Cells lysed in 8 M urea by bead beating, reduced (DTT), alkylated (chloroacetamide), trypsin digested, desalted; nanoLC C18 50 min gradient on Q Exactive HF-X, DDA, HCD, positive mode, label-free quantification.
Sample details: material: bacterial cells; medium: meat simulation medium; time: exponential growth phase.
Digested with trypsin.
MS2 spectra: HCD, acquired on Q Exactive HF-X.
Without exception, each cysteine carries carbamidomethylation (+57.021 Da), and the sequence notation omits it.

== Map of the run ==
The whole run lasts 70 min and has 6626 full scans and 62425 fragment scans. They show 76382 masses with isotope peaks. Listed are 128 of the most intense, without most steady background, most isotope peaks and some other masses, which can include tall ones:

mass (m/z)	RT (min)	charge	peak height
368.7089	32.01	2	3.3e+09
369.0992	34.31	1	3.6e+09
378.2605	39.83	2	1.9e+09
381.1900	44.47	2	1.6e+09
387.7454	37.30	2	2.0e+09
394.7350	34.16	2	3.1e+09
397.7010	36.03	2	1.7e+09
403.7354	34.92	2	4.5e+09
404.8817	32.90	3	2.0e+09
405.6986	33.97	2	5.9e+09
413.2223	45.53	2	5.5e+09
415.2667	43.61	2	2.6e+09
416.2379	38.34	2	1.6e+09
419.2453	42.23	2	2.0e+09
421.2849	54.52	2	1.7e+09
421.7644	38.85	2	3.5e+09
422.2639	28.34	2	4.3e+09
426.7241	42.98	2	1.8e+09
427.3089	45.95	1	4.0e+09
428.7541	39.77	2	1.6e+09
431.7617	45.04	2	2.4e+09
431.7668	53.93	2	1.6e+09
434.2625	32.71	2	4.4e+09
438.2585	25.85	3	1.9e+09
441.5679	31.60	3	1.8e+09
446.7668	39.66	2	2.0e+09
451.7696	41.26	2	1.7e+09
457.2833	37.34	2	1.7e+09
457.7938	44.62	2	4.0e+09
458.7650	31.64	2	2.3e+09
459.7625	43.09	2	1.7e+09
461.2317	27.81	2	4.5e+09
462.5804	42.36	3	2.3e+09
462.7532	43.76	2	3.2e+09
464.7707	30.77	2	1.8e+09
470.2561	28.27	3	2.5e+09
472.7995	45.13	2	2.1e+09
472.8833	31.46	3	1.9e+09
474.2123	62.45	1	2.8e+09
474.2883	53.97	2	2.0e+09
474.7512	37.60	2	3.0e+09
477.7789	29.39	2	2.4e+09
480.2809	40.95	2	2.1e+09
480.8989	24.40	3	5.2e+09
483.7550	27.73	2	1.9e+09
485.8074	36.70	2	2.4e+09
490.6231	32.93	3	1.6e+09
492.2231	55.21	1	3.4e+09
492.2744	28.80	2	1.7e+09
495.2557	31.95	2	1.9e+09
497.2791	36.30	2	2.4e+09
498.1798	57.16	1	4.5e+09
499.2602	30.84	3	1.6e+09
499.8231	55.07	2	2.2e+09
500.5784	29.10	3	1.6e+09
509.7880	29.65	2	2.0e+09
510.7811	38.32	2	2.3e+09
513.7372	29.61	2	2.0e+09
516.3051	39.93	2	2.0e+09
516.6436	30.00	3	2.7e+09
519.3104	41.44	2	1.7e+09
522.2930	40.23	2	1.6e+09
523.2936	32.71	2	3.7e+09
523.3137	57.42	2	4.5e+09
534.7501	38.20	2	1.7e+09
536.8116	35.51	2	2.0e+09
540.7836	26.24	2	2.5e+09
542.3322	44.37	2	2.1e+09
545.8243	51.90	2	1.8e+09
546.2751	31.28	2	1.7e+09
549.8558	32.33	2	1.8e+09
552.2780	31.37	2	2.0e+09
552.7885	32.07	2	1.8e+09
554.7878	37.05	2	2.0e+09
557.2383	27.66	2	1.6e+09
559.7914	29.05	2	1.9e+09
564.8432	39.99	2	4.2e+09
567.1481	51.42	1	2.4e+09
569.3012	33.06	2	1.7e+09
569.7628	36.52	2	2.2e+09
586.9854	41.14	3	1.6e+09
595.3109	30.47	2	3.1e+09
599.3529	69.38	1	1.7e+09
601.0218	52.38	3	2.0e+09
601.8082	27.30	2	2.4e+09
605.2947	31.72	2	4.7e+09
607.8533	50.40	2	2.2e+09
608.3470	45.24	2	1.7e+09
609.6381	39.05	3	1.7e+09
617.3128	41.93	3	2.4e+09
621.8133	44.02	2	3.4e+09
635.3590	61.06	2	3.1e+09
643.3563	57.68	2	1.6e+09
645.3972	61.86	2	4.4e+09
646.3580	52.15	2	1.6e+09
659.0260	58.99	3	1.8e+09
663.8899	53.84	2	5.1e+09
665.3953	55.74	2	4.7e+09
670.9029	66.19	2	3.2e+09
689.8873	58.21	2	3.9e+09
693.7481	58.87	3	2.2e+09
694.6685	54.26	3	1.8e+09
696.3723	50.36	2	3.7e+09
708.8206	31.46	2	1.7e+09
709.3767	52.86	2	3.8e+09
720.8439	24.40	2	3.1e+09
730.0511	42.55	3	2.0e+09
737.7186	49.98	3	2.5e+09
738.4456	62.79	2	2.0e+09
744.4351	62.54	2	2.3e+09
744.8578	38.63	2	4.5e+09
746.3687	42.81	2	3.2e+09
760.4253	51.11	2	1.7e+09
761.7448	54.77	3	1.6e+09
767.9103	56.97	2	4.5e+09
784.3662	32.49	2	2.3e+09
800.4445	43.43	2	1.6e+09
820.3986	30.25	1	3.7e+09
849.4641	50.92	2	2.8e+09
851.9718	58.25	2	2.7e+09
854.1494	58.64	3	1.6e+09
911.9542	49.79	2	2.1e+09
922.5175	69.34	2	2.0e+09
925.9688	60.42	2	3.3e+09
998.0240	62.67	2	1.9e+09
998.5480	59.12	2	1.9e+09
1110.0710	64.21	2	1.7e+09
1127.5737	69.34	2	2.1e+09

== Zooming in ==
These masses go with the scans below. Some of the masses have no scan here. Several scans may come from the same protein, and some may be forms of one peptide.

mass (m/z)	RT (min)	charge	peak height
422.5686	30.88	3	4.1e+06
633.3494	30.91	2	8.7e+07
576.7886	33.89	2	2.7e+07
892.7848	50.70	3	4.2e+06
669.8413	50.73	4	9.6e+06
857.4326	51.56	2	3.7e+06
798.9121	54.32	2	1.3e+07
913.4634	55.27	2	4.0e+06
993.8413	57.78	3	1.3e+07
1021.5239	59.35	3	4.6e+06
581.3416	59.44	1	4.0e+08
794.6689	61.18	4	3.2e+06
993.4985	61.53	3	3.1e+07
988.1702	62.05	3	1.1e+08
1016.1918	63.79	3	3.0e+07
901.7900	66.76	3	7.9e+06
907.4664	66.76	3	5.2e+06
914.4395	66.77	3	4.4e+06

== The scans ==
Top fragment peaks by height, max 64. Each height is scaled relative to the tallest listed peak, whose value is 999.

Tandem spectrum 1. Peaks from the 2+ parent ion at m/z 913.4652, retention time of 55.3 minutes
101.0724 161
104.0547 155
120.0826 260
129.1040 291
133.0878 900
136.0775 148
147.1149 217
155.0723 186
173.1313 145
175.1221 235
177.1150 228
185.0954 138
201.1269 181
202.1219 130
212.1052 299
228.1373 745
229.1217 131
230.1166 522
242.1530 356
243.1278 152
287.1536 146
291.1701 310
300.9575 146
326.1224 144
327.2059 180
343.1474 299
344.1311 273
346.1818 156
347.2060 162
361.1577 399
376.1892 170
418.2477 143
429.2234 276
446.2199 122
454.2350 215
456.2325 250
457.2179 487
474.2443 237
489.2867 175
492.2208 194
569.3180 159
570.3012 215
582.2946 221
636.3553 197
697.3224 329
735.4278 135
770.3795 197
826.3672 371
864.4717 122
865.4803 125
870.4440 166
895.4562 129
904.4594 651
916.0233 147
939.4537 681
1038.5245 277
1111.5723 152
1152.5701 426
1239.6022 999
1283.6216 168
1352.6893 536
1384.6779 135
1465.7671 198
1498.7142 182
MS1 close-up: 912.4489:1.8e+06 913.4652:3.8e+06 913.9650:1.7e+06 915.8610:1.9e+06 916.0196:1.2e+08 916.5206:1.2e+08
Identified fragments: [(1239.6022, "y11+"), (939.4537, "y8+"), (904.4594, "precursor-H2O++"), (1352.6893, "y12+"), (230.1166, "b2+"), (457.2179, "b4-NH3+"), (1152.5701, "y10+"), (361.1577, "b3+"), (826.3672, "y7+"), (697.3224, "y6+"), (291.1701, "y3+"), (212.1052, "b2-H2O+"), (343.1474, "b3-H2O+"), (129.1040, "y1-H2O+"), (1038.5245, "y9+"), (344.1311, "b3-NH3+"), (456.2325, "b4-H2O+"), (474.2443, "b4+"), (582.2946, "y5+"), (147.1149, "y1+"), (454.2350, "y4+"), (570.3012, "b5-NH3+"), (1465.7671, "y13+"), (201.1269, "internal LS"), (327.2059, "internal NVL"), (870.4440, "b8-NH3+"), (101.0724, "a1+"), (569.3180, "b5-H2O+"), (346.1818, "internal TML"), (104.0547, "imm M"), (136.0775, "imm Y"), (173.1313, "internal LS-CO"), (202.1219, "a2+")]
Putative peptide: QTMLLSNVLEDQYGSK
Probability correct: 0.99
Protein: Foldase protein PrsA (prsA, A0AAW9K2S6)

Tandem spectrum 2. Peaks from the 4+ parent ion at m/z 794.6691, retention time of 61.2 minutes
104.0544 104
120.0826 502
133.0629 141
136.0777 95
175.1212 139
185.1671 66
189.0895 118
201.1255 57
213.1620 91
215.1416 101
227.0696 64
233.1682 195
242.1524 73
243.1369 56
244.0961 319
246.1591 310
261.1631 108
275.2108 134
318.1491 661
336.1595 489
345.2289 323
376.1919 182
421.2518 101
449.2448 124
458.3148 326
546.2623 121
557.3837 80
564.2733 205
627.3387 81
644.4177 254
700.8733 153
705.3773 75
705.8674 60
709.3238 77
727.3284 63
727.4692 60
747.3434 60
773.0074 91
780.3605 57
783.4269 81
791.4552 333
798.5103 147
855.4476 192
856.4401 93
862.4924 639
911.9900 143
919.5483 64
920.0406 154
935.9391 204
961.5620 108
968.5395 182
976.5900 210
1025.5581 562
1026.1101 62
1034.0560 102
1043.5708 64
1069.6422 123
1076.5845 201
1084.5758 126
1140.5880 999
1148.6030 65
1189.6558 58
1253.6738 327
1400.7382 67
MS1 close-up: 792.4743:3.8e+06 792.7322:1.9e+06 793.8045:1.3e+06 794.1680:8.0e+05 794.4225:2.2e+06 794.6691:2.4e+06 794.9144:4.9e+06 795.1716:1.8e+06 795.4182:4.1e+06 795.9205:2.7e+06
Identified fragments: [(244.0961, "b2+"), (855.4476, "y15++"), (968.5395, "y17++"), (911.9900, "y16++"), (275.2108, "y2+"), (1084.5758, "y19++"), (104.0544, "imm M"), (1034.0560, "y18++"), (136.0777, "imm Y"), (705.3773, "y12++"), (1148.6030, "y20++"), (227.0696, "b2-NH3+"), (747.3434, "b7-H2O+")]
Putative peptide: DQYGTTVLQTMLLSNVLEDQYGSKVDKK isolated at M+2
Probability correct: 0.90
Protein: Foldase protein PrsA (prsA, A0AAW9K2S6)

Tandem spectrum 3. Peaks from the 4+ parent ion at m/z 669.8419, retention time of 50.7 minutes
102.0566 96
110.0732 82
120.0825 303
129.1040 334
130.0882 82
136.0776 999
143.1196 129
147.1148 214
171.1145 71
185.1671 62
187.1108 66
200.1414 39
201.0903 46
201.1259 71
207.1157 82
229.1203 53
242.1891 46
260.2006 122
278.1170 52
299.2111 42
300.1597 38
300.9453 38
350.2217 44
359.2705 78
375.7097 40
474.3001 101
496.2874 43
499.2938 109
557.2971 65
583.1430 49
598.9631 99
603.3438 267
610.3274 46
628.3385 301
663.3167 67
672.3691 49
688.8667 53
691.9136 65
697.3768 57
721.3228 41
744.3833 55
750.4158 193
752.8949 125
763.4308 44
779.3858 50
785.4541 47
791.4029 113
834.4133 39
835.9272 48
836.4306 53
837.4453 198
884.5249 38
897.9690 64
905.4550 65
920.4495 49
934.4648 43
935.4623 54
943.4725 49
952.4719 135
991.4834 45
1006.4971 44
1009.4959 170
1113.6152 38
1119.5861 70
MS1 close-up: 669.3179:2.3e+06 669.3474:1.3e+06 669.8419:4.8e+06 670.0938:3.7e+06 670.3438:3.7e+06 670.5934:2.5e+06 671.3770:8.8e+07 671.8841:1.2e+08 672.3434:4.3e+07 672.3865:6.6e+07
Identified fragments: [(136.0776, "imm Y"), (129.1040, "y1-H2O+"), (120.0825, "imm F"), (628.3385, "b6+"), (603.3438, "y5+"), (147.1148, "y1+"), (837.4453, "y7+"), (750.4158, "y6+"), (1009.4959, "y9+"), (952.4719, "y8+"), (143.1196, "internal AV-CO"), (752.8949, "b13++"), (260.2006, "y2+"), (791.4029, "b7+"), (499.2938, "b5+"), (474.3001, "y4+"), (102.0566, "imm E"), (130.0882, "y1-NH3+"), (359.2705, "y3+"), (201.1259, "internal VE-CO"), (171.1145, "internal AV"), (1119.5861, "b10+"), (905.4550, "b8+"), (744.3833, "b13-NH3++"), (836.4306, "y14++ M+1"), (688.8667, "b12++"), (229.1203, "internal VE"), (278.1170, "internal YN"), (779.3858, "y13++"), (920.4495, "b16++"), (943.4725, "y16++"), (835.9272, "y14++"), (242.1891, "y2-H2O+"), (610.3274, "b6-H2O+"), (201.0903, "internal EA"), (991.4834, "y9-H2O+"), (1006.4971, "b9+"), (934.4648, "y8-H2O+"), (299.2111, "b3+"), (375.7097, "y6++"), (200.1414, "b2+"), (300.1597, "internal AVE")]
Putative peptide: KAVEAEYNTLKEQYGDSFEDVLK
Probability correct: 0.99
Protein: Foldase protein PrsA (prsA, A0AAW9K2S6)

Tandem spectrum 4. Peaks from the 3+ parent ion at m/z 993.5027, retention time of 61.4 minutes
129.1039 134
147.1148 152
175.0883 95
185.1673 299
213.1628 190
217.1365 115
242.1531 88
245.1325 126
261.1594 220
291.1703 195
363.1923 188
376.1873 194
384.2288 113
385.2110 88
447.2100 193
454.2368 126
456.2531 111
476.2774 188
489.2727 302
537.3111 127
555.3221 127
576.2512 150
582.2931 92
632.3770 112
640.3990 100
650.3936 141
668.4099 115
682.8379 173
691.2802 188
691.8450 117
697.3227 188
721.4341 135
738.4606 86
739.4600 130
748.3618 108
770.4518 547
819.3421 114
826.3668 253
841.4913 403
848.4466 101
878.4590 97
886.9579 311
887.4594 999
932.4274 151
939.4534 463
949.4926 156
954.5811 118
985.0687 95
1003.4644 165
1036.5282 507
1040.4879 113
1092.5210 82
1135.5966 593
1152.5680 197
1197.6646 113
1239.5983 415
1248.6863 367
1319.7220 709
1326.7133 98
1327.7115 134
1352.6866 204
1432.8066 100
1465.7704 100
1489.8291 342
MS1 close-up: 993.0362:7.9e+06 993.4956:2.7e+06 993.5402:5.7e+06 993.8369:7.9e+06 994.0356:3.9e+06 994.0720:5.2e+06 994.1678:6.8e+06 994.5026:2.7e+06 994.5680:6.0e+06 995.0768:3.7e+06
Compared with scan 1, this peptide measures about 1152.57 Da heavier. Recurring here: scan 1's y5+, y6+, y7+, y8+, y10+, y11+, y12+ and y13+.
Identified fragments: [(939.4534, "y8+"), (1239.5983, "y11+"), (826.3668, "y7+"), (1352.6866, "y12+"), (1152.5680, "y10+"), (291.1703, "y3+"), (697.3227, "y6+"), (682.8379, "b12-H2O++"), (147.1148, "y1+"), (129.1039, "y1-H2O+"), (454.2368, "y4+"), (691.8450, "b12++"), (1040.4879, "b9+"), (456.2531, "internal NVLE"), (748.3618, "b13-H2O++"), (1465.7704, "y13+"), (582.2931, "y5+")]
Putative peptide: M[Oxidation]KDQYGTTVLQTMLLSNVLEDQYGSK
Probability correct: 0.98
Protein: Foldase protein PrsA (prsA, A0AAW9K2S6)

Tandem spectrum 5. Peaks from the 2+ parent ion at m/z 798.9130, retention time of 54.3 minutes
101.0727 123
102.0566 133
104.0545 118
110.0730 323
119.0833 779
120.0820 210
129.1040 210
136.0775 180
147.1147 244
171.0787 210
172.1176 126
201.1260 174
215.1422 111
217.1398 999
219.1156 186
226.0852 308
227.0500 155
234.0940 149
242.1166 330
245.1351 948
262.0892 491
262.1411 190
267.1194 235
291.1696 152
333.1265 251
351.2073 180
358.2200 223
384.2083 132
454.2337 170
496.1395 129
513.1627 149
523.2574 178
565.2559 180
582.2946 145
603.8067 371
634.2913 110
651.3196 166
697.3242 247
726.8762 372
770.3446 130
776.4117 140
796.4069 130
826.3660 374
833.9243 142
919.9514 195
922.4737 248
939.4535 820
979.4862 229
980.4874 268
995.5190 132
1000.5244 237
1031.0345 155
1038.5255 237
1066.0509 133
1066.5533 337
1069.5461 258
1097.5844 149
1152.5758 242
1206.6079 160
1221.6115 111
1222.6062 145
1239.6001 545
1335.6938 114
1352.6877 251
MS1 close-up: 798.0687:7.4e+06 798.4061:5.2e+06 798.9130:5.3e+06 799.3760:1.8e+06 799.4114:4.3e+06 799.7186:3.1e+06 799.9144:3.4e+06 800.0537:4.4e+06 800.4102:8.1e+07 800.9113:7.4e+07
Relative to scan 1, the neutral mass is about 229.10 Da lighter. The peaks in common include scan 1's y5+, y6+, y7+, y8+, y9+, y10+, y11+ and y12+. Shifted by that mass: that scan's b4+ to 245.1351 (b2+ here).
Identified fragments: [(217.1398, "a2+"), (245.1351, "b2+"), (939.4535, "y8+"), (1239.6001, "y11+"), (826.3660, "y7+"), (1352.6877, "y12+"), (697.3242, "y6+"), (147.1147, "y1+"), (1152.5758, "y10+"), (1038.5255, "y9+"), (358.2200, "b3+"), (129.1040, "y1-H2O+"), (136.0775, "imm Y"), (454.2337, "y4+"), (291.1696, "y3+"), (582.2946, "y5+"), (102.0566, "imm E"), (101.0727, "imm Q"), (104.0545, "imm M")]
Putative peptide: MLLSNVLEDQYGSK
Probability correct: 0.99
Protein: Foldase protein PrsA (prsA, A0AAW9K2S6)

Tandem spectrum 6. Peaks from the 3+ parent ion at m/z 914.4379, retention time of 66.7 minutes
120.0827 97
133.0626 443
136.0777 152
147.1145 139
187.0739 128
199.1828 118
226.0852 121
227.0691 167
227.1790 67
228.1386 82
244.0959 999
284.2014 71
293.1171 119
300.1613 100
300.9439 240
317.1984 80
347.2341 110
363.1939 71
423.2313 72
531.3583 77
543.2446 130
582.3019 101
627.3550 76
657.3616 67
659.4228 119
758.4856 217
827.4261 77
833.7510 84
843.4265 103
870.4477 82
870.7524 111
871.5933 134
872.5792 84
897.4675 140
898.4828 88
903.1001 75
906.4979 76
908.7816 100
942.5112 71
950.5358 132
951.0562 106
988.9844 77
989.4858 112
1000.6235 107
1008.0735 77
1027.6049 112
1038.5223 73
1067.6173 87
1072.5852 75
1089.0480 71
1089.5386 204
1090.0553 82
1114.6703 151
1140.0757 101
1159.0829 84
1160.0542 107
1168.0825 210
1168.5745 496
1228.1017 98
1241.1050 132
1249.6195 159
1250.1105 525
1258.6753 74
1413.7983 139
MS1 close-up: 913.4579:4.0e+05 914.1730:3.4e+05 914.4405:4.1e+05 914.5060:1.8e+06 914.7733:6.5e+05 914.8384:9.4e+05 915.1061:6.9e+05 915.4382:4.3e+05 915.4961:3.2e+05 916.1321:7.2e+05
Identified fragments: [(244.0959, "b2+"), (1168.5745, "y21++ M+1"), (1168.0825, "y21++"), (1089.5386, "b10-H2O+"), (227.0691, "b2-NH3+"), (1249.6195, "y22++"), (136.0777, "imm Y"), (147.1145, "y1+"), (1241.1050, "y22-NH3++"), (226.0852, "b2-H2O+"), (989.4858, "b9-NH3+"), (582.3019, "y5+"), (1159.0829, "y21-H2O++"), (988.9844, "y17++"), (1038.5223, "y18++"), (1089.0480, "y19++")]
Putative peptide: DQYGTTVLQTMLLSNVLEDQYGSK + a calcium ion in place of two protons (+37.947 Da) (site open)
Probability correct: 0.40
Protein: Foldase protein PrsA (prsA, A0AAW9K2S6), if the peptide is right

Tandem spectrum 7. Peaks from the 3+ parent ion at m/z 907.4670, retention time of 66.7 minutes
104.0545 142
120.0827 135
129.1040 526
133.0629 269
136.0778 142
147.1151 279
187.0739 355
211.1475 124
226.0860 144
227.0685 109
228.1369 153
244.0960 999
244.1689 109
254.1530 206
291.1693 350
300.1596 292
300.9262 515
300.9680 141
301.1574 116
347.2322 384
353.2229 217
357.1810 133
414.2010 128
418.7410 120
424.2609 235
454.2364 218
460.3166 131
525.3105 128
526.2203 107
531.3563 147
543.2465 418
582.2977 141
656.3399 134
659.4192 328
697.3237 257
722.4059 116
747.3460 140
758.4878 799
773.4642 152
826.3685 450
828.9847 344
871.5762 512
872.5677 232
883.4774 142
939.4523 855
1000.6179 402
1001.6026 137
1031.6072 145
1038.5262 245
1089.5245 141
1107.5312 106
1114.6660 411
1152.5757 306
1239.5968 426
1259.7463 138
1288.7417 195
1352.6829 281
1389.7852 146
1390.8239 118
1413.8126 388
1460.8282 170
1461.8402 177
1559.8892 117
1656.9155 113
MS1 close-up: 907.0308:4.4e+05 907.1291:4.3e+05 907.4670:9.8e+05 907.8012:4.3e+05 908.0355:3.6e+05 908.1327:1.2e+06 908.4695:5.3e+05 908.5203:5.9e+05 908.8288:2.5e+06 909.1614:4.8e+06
Identified fragments: [(244.0960, "b2+"), (939.4523, "y8+"), (129.1040, "y1-H2O+"), (826.3685, "y7+"), (1239.5968, "y11+"), (291.1693, "y3+"), (1152.5757, "y10+"), (1352.6829, "y12+"), (147.1151, "y1+"), (697.3237, "y6+"), (1038.5262, "y9+"), (454.2364, "y4+"), (226.0860, "b2-H2O+"), (136.0778, "imm Y"), (104.0545, "imm M"), (1089.5245, "b10-H2O+"), (582.2977, "y5+"), (747.3460, "b7-H2O+"), (227.0685, "b2-NH3+"), (1107.5312, "b10+")]
Putative peptide: DQYGTTVLQTM[Oxidation]LLSNVLEDQYGSK isolated at M+1
Probability correct: 0.90
Protein: Foldase protein PrsA (prsA, A0AAW9K2S6)

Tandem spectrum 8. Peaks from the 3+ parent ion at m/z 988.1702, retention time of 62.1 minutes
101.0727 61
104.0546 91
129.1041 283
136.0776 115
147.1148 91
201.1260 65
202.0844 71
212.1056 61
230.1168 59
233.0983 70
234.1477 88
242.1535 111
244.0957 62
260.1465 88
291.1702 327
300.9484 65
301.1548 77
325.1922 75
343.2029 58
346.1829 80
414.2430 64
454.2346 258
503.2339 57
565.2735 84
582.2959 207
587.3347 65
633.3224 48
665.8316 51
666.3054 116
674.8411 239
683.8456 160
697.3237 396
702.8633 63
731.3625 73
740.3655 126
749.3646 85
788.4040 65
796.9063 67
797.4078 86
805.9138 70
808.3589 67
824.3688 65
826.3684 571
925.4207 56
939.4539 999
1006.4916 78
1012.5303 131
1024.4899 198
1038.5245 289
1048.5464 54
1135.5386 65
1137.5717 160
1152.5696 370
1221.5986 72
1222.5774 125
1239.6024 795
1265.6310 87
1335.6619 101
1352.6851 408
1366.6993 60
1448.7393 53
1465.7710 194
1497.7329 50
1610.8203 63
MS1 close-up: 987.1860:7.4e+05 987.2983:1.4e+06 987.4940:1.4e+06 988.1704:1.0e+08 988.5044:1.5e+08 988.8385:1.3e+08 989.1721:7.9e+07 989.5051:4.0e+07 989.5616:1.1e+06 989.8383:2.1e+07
Compared with scan 4, this peptide measures about 16.00 Da lighter. Shared peaks include that scan's y5+, y6+, y7+, y8+, y10+, y11+, y12+ and y13+. Moved by the same mass, divided by the ion's charge: that scan's b9+ to 1024.4899, b12++ to 683.8456.
Identified fragments: [(939.4539, "y8+"), (1239.6024, "y11+"), (826.3684, "y7+"), (1352.6851, "y12+"), (697.3237, "y6+"), (1152.5696, "y10+"), (291.1702, "y3+"), (1038.5245, "y9+"), (129.1041, "y1-H2O+"), (454.2346, "y4+"), (674.8411, "b12-H2O++"), (582.2959, "y5+"), (1024.4899, "b9+"), (1465.7710, "y13+"), (683.8456, "b12++"), (1137.5717, "b10+"), (1012.5303, "b18++"), (740.3655, "b13-H2O++"), (1222.5774, "y11-NH3+"), (666.3054, "b5+"), (136.0776, "imm Y"), (242.1535, "internal LQ"), (1335.6619, "y12-NH3+"), (147.1148, "y1+"), (104.0546, "imm M"), (260.1465, "b2+"), (234.1477, "y2+"), (1265.6310, "b11+"), (797.4078, "b14-H2O++ M+1"), (749.3646, "b13++"), (565.2735, "y5-NH3+"), (346.1829, "internal TML"), (301.1548, "internal SNV"), (325.1922, "internal LQT-H2O"), (1221.5986, "y11-H2O+"), (202.0844, "internal SN"), (805.9138, "b14++"), (233.0983, "internal TM"), (808.3589, "y7-H2O+"), (796.9063, "b14-H2O++"), (201.1260, "internal TV"), (824.3688, "b7+"), (1135.5386, "y10-NH3+"), (414.2430, "internal LSNV"), (1610.8203, "b14+"), (244.0957, "internal DQ"), (101.0727, "imm Q"), (212.1056, "internal QT-H2O"), (230.1168, "internal QT"), (343.2029, "internal LQT"), (503.2339, "b4+"), (925.4207, "b8+"), (1448.7393, "y13-NH3+"), (1497.7329, "b13+"), (633.3224, "b11++")]
Putative peptide: MKDQYGTTVLQTMLLSNVLEDQYGSK
Probability correct: 0.99
Protein: Foldase protein PrsA (prsA, A0AAW9K2S6)

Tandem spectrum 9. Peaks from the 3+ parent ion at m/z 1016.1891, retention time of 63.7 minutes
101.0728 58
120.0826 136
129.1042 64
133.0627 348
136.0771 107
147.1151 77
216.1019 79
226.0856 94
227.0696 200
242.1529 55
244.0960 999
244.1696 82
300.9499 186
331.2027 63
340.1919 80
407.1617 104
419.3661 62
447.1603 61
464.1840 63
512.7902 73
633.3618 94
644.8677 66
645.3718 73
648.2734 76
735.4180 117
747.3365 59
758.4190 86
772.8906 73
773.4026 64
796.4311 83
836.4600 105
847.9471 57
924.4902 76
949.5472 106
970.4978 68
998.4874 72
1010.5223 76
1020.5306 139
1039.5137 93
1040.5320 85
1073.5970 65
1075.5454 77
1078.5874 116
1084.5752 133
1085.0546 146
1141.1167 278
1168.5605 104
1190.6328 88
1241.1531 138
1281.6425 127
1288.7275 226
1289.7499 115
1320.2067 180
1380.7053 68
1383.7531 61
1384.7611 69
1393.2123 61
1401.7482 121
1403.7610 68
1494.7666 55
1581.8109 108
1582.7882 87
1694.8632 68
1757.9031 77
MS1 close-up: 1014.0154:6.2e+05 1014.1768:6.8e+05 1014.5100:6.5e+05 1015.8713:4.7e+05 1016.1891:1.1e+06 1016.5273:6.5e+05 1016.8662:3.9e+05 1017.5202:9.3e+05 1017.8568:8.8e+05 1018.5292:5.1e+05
Identified fragments: [(244.0960, "b2+"), (1141.1167, "y20++"), (227.0696, "b2-NH3+"), (1320.2067, "y24++"), (1020.5306, "y18++"), (1241.1531, "y22++"), (1084.5752, "y19++"), (1281.6425, "y11+"), (1401.7482, "y25++"), (1581.8109, "y14+"), (136.0771, "imm Y"), (407.1617, "b3+"), (1168.5605, "y10+"), (633.3618, "y6+"), (226.0856, "b2-H2O+"), (1039.5137, "y9+"), (1190.6328, "y21++"), (796.4311, "y7+"), (216.1019, "a2+"), (147.1151, "y1+"), (1075.5454, "y19-H2O++"), (648.2734, "b6-H2O+"), (924.4902, "y8+"), (1694.8632, "y15+"), (1380.7053, "y12+"), (129.1042, "y1-H2O+"), (464.1840, "b4+"), (447.1603, "b4-NH3+"), (1393.2123, "y25-NH3++"), (747.3365, "b7-H2O+"), (101.0728, "imm Q"), (847.9471, "y15++"), (1494.7666, "y13+"), (242.1529, "internal LQ")]
Putative peptide: DQYGTTVLQTMLLSNVLEDQYGSKVDK isolated at M+1
Probability correct: 0.99
Protein: Foldase protein PrsA (prsA, A0AAW9K2S6)

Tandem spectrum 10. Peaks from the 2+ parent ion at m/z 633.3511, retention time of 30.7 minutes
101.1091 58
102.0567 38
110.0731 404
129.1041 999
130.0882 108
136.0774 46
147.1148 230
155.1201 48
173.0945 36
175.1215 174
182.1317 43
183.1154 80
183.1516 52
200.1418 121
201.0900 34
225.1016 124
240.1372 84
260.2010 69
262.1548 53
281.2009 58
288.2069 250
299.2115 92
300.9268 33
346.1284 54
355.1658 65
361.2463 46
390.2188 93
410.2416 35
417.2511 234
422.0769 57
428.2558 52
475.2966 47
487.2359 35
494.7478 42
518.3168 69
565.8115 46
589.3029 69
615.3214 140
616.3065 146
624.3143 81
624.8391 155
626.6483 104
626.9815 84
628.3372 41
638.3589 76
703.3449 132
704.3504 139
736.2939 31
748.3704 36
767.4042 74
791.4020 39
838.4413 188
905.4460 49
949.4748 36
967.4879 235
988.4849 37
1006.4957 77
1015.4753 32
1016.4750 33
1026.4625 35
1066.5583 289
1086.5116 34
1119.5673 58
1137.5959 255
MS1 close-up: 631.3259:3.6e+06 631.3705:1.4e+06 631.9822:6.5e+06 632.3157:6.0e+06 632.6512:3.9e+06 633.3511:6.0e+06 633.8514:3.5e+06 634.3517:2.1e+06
Against scan 3, the neutral mass is about 1410.65 Da lighter. Recurring here: scan 3's b2+, b3+, b6+, b7+, b8+, b9+, y1+ and y2+.
Identified fragments: [(129.1041, "y1-H2O+"), (1066.5583, "y9+"), (1137.5959, "y10+"), (967.4879, "y8+"), (147.1148, "y1+"), (838.4413, "y7+"), (624.8391, "precursor-NH3++"), (200.1418, "b2+"), (130.0882, "y1-NH3+"), (299.2115, "b3+"), (183.1154, "b2-NH3+"), (1006.4957, "b9+"), (638.3589, "y5+"), (767.4042, "y6+"), (260.2010, "y2+"), (101.1091, "a1+"), (281.2009, "b3-H2O+"), (428.2558, "b4+"), (905.4460, "b8+"), (475.2966, "y4+"), (361.2463, "y3+"), (136.0774, "imm Y"), (182.1317, "b2-H2O+"), (494.7478, "b9-H2O++"), (628.3372, "b6+"), (791.4020, "b7+"), (102.0567, "imm E"), (988.4849, "b9-H2O+"), (949.4748, "y8-H2O+"), (173.0945, "internal EA-CO"), (410.2416, "b4-H2O+"), (201.0900, "internal EA")]
Putative peptide: KAVEAEYNTLK
Probability correct: 0.99
Protein: Foldase protein PrsA (prsA, A0AAW9K2S6)

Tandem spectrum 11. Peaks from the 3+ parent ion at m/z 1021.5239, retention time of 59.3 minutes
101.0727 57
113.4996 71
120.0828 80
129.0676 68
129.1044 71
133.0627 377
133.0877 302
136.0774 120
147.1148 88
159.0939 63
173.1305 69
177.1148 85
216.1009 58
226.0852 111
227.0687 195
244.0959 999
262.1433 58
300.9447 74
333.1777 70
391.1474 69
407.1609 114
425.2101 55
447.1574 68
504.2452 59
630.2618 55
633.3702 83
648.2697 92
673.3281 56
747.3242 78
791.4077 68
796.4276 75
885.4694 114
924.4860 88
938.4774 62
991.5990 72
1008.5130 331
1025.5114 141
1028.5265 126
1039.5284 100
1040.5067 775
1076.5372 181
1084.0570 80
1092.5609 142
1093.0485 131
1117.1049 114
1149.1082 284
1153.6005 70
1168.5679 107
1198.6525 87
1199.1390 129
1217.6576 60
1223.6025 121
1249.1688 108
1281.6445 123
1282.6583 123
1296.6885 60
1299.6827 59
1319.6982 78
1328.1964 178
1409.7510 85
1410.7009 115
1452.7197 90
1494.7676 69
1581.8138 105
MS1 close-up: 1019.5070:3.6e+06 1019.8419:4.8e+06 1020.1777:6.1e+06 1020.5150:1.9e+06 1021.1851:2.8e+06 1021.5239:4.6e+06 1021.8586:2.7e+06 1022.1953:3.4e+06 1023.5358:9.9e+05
Identified fragments: [(244.0959, "b2+"), (1149.1082, "y20++"), (227.0687, "b2-NH3+"), (1328.1964, "y24++"), (1092.5609, "y19++"), (1028.5265, "y18++"), (1282.6583, "y11+ M+1"), (1281.6445, "y11+"), (136.0774, "imm Y"), (1117.1049, "y20-CH4SO++"), (407.1609, "b3+"), (226.0852, "b2-H2O+"), (1249.1688, "y22++"), (1168.5679, "y10+"), (1581.8138, "y14+"), (1039.5284, "y9+"), (648.2697, "b6-H2O+"), (924.4860, "y8+"), (147.1148, "y1+"), (1198.6525, "y21++"), (1409.7510, "y25++"), (633.3702, "y6+"), (1084.0570, "y19-NH3++"), (1319.6982, "y24-NH3++"), (796.4276, "y7+"), (129.1044, "y1-H2O+"), (1494.7676, "y13+"), (791.4077, "y14++"), (447.1574, "b4-NH3+"), (1299.6827, "y23++"), (216.1009, "a2+"), (262.1433, "y2+"), (101.0727, "imm Q")]
Putative peptide: DQYGTTVLQTM[Oxidation]LLSNVLEDQYGSKVDK isolated at M+1
Probability correct: 0.99
Protein: Foldase protein PrsA (prsA, A0AAW9K2S6)

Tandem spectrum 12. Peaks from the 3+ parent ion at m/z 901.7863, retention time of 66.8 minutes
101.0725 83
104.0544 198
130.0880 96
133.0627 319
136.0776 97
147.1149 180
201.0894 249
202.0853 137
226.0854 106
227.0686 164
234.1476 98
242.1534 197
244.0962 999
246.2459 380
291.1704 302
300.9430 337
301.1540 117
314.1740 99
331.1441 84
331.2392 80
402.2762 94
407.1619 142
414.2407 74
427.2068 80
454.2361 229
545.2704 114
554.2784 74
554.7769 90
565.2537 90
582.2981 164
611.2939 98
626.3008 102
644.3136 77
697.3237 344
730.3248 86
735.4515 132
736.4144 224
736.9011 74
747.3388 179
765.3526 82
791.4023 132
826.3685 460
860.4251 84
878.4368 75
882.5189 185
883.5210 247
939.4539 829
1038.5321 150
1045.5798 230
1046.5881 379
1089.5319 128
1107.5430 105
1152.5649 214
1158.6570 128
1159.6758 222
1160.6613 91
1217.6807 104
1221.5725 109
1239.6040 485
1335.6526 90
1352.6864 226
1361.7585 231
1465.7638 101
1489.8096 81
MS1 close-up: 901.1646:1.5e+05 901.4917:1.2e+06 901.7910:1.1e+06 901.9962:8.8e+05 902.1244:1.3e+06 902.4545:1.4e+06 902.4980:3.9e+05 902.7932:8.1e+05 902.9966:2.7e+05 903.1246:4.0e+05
Against scan 8, this peptide measures about 259.15 Da lighter. The peaks in common include scan 8's y6+, y7+, y8+, y9+, y10+, y11+, y12+ and y13+. Moved by the same mass: scan 8's b5+ to 407.1619 (b3+ here), b9+ to 765.3526 (b7+ here), b10+ to 878.4368 (b8+ here).
Identified fragments: [(244.0962, "b2+"), (939.4539, "y8+"), (1239.6040, "y11+"), (826.3685, "y7+"), (697.3237, "y6+"), (291.1704, "y3+"), (454.2361, "y4+"), (1352.6864, "y12+"), (1152.5649, "y10+"), (104.0544, "imm M"), (242.1534, "internal LQ"), (147.1149, "y1+"), (747.3388, "b7-H2O+"), (582.2981, "y5+"), (227.0686, "b2-NH3+"), (1038.5321, "y9+"), (407.1619, "b3+"), (202.0853, "internal SN"), (1089.5319, "b10-H2O+"), (301.1540, "internal SNV"), (1221.5725, "b11-NH3+"), (226.0854, "b2-H2O+"), (1107.5430, "b10+"), (1465.7638, "y13+"), (234.1476, "y2+"), (611.2939, "y11-H2O++"), (136.0776, "imm Y"), (130.0880, "y1-NH3+"), (1335.6526, "y12-NH3+"), (860.4251, "b8-H2O+"), (101.0725, "imm Q"), (765.3526, "b7+"), (878.4368, "b8+"), (414.2407, "internal LSNV")]
Putative peptide: DQYGTTVLQTMLLSNVLEDQYGSK
Probability correct: 0.99
Protein: Foldase protein PrsA (prsA, A0AAW9K2S6)

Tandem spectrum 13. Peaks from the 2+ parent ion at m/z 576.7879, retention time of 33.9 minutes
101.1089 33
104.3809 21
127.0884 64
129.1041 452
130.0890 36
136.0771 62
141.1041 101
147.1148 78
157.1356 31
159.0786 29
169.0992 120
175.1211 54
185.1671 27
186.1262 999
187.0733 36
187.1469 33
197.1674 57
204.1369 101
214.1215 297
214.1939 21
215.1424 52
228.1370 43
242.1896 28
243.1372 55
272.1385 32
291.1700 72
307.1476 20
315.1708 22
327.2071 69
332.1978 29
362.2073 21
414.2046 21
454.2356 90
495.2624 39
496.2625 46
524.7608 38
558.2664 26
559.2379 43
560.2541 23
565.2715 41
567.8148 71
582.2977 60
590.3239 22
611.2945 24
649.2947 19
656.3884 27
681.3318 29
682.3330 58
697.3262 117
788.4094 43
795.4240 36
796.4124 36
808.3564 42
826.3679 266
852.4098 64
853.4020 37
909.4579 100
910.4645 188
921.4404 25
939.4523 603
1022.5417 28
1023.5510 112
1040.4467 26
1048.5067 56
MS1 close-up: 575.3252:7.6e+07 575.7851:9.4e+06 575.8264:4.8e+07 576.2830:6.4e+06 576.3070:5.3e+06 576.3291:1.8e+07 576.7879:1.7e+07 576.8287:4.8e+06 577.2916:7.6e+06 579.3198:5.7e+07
Compared with scan 5, this peptide measures about 444.25 Da lighter. Recurring here: that scan's y1+, y3+, y4+, y5+, y6+, y7+ and y8+.
Identified fragments: [(186.1262, "a2+"), (939.4523, "y8+"), (129.1041, "y1-H2O+"), (214.1215, "b2+"), (826.3679, "y7+"), (697.3262, "y6+"), (454.2356, "y4+"), (147.1148, "y1+"), (291.1700, "y3+"), (327.2071, "b3+"), (136.0771, "imm Y"), (582.2977, "y5+"), (243.1372, "internal LE"), (215.1424, "internal LE-CO"), (808.3564, "y7-H2O+"), (565.2715, "y5-NH3+"), (130.0890, "y1-NH3+"), (101.1089, "imm K"), (681.3318, "b6-H2O+"), (921.4404, "y8-H2O+")]
Putative peptide: NVLEDQYGSK
Probability correct: 0.99
Protein: Foldase protein PrsA (prsA, A0AAW9K2S6)

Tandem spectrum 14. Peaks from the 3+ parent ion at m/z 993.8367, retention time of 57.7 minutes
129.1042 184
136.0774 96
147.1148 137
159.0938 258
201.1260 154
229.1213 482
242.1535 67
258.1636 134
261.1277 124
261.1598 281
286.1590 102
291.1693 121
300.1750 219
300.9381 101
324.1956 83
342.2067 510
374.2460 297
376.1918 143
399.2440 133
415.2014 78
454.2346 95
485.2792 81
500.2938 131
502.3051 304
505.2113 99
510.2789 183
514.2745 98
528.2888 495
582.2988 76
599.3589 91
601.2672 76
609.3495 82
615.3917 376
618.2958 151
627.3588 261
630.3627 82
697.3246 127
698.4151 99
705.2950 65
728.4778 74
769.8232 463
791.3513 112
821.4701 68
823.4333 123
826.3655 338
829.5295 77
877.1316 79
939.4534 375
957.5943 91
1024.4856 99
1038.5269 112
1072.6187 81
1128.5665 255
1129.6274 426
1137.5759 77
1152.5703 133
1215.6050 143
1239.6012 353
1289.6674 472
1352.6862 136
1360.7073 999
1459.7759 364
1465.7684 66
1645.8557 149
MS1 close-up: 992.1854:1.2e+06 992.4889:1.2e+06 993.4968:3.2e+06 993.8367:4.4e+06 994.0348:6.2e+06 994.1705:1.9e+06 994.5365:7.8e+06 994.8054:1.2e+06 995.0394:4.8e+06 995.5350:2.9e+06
Identified fragments: [(342.2067, "internal VLE"), (939.4534, "y8+"), (1239.6012, "y11+"), (826.3655, "y7+"), (129.1042, "y1-H2O+"), (147.1148, "y1+"), (1352.6862, "y12+"), (1152.5703, "y10+"), (697.3246, "y6+"), (291.1693, "y3+"), (1038.5269, "y9+"), (1024.4856, "b9+"), (136.0774, "imm Y"), (454.2346, "y4+"), (324.1956, "internal VLE-H2O"), (1137.5759, "b10+"), (582.2988, "y5+"), (1465.7684, "y13+")]
Putative peptide: MKDQYGTTVLQTM[Oxidation]LLSNVLEDQYGSK isolated at M+1
Probability correct: 0.98
Protein: Foldase protein PrsA (prsA, A0AAW9K2S6)

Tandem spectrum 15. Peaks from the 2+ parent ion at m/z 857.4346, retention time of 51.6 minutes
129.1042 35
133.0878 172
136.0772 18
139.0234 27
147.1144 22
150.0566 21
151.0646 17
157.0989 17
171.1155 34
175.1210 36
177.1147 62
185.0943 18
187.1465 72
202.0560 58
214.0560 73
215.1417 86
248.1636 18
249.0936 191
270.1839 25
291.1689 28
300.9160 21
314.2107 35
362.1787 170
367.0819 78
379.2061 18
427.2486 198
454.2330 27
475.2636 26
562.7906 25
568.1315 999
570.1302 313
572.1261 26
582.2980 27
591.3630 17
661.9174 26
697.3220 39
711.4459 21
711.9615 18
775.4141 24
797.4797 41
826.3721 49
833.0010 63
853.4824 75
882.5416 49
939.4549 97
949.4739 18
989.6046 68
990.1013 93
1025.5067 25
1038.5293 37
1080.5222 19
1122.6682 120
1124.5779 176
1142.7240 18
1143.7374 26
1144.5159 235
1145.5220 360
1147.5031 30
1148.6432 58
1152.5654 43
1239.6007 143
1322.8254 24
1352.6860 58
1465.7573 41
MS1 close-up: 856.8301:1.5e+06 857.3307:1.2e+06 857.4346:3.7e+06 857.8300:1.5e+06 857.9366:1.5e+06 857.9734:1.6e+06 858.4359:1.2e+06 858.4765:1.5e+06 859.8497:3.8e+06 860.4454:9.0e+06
Against scan 4, this peptide measures about 1264.63 Da lighter. Shared peaks include scan 4's y5+, y6+, y7+, y8+, y10+, y11+, y12+ and y13+.
Identified fragments: [(249.0936, "b2+"), (362.1787, "b3+"), (1239.6007, "y11+"), (939.4549, "y8+"), (1352.6860, "y12+"), (826.3721, "y7+"), (1152.5654, "y10+"), (1465.7573, "y13+"), (697.3220, "y6+"), (1038.5293, "y9+"), (129.1042, "y1-H2O+"), (314.2107, "internal LLS"), (291.1689, "y3+"), (582.2980, "y5+"), (454.2330, "y4+"), (475.2636, "b4+"), (775.4141, "b7+"), (147.1144, "y1+"), (136.0772, "imm Y"), (185.0943, "b2-CH4SO+")]
Putative peptide: TM[Oxidation]LLSNVLEDQYGSK
Probability correct: 0.99
Protein: Foldase protein PrsA (prsA, A0AAW9K2S6)

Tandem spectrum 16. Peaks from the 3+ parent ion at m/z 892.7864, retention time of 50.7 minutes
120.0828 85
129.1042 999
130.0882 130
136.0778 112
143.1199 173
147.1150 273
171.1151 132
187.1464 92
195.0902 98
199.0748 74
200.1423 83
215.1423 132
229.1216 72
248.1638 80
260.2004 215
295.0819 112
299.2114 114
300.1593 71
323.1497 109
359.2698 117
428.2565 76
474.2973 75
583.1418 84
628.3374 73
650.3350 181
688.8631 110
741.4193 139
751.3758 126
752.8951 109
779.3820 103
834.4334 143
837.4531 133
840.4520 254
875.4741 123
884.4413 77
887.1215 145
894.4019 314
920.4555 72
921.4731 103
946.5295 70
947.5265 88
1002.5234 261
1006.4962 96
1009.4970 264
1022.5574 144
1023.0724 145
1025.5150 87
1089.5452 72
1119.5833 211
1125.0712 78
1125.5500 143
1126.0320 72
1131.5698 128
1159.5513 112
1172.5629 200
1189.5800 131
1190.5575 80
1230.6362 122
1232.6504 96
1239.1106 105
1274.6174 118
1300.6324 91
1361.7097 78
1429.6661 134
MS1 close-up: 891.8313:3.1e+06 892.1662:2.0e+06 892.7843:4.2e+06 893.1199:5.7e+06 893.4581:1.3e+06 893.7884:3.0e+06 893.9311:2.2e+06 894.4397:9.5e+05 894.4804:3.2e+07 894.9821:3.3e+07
The same neutral mass as scan 3, in a different charge state and at about the same time. Recurring here: that scan's b16++, y1+, y2+, y3+, y4+, y7+, y9+ and y13++.
Identified fragments: [(129.1042, "y1-H2O+"), (147.1150, "y1+"), (1009.4970, "y9+"), (260.2004, "y2+"), (1119.5833, "b10+"), (1172.5629, "y10+"), (834.4334, "b14++"), (1429.6661, "y12+"), (837.4531, "y7+"), (1189.5800, "y20++"), (130.0882, "y1-NH3+"), (1274.6174, "y22++"), (359.2698, "y3+"), (299.2114, "b3+"), (136.0778, "imm Y"), (1159.5513, "b20++"), (688.8631, "b12++"), (752.8951, "b13++"), (1239.1106, "y21++"), (779.3820, "y13++"), (1006.4962, "b9+"), (1300.6324, "y11+"), (120.0828, "imm F"), (200.1423, "b2+"), (428.2565, "b4+"), (474.2973, "y4+"), (628.3374, "b6+"), (920.4555, "b16++"), (300.1593, "internal AVE")]
Putative peptide: KAVEAEYNTLKEQYGDSFEDVLK
Probability correct: 0.99
Protein: Foldase protein PrsA (prsA, A0AAW9K2S6)

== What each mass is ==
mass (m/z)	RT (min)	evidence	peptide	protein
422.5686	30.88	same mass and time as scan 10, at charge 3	KAVEAEYNTLK	prsA
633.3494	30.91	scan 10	KAVEAEYNTLK	prsA
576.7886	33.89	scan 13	NVLEDQYGSK	prsA
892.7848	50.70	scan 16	KAVEAEYNTLKEQYGDSFEDVLK	prsA
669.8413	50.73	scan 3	KAVEAEYNTLKEQYGDSFEDVLK	prsA
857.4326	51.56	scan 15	TM[Oxidation]LLSNVLEDQYGSK	prsA
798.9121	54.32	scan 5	MLLSNVLEDQYGSK	prsA
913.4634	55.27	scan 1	QTMLLSNVLEDQYGSK	prsA
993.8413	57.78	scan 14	MKDQYGTTVLQTM[Oxidation]LLSNVLEDQYGSK isolated at M+1	prsA
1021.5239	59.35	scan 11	DQYGTTVLQTM[Oxidation]LLSNVLEDQYGSKVDK isolated at M+1	prsA
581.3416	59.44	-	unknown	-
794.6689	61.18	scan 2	DQYGTTVLQTMLLSNVLEDQYGSKVDKK isolated at M+2	prsA
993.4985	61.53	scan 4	M[Oxidation]KDQYGTTVLQTMLLSNVLEDQYGSK	prsA
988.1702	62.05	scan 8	MKDQYGTTVLQTMLLSNVLEDQYGSK	prsA
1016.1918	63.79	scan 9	DQYGTTVLQTMLLSNVLEDQYGSKVDK isolated at M+1	prsA
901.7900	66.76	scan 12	DQYGTTVLQTMLLSNVLEDQYGSK	prsA
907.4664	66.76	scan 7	DQYGTTVLQTM[Oxidation]LLSNVLEDQYGSK isolated at M+1	prsA
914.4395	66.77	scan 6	DQYGTTVLQTMLLSNVLEDQYGSK with a calcium ion in place of two protons (+37.947 Da) (unlocalised) (only a guess)	prsA, if the peptide is right

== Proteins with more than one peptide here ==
- Scans 1, 2, 3, 4, 5, 7, 8, 9, 10, 11, 12, 13, 14, 15 and 16: 10 peptides of Foldase protein PrsA (prsA, A0AAW9K2S6). These scans cover residues 44-95 of its 299 residues. Scan 6 may belong here too.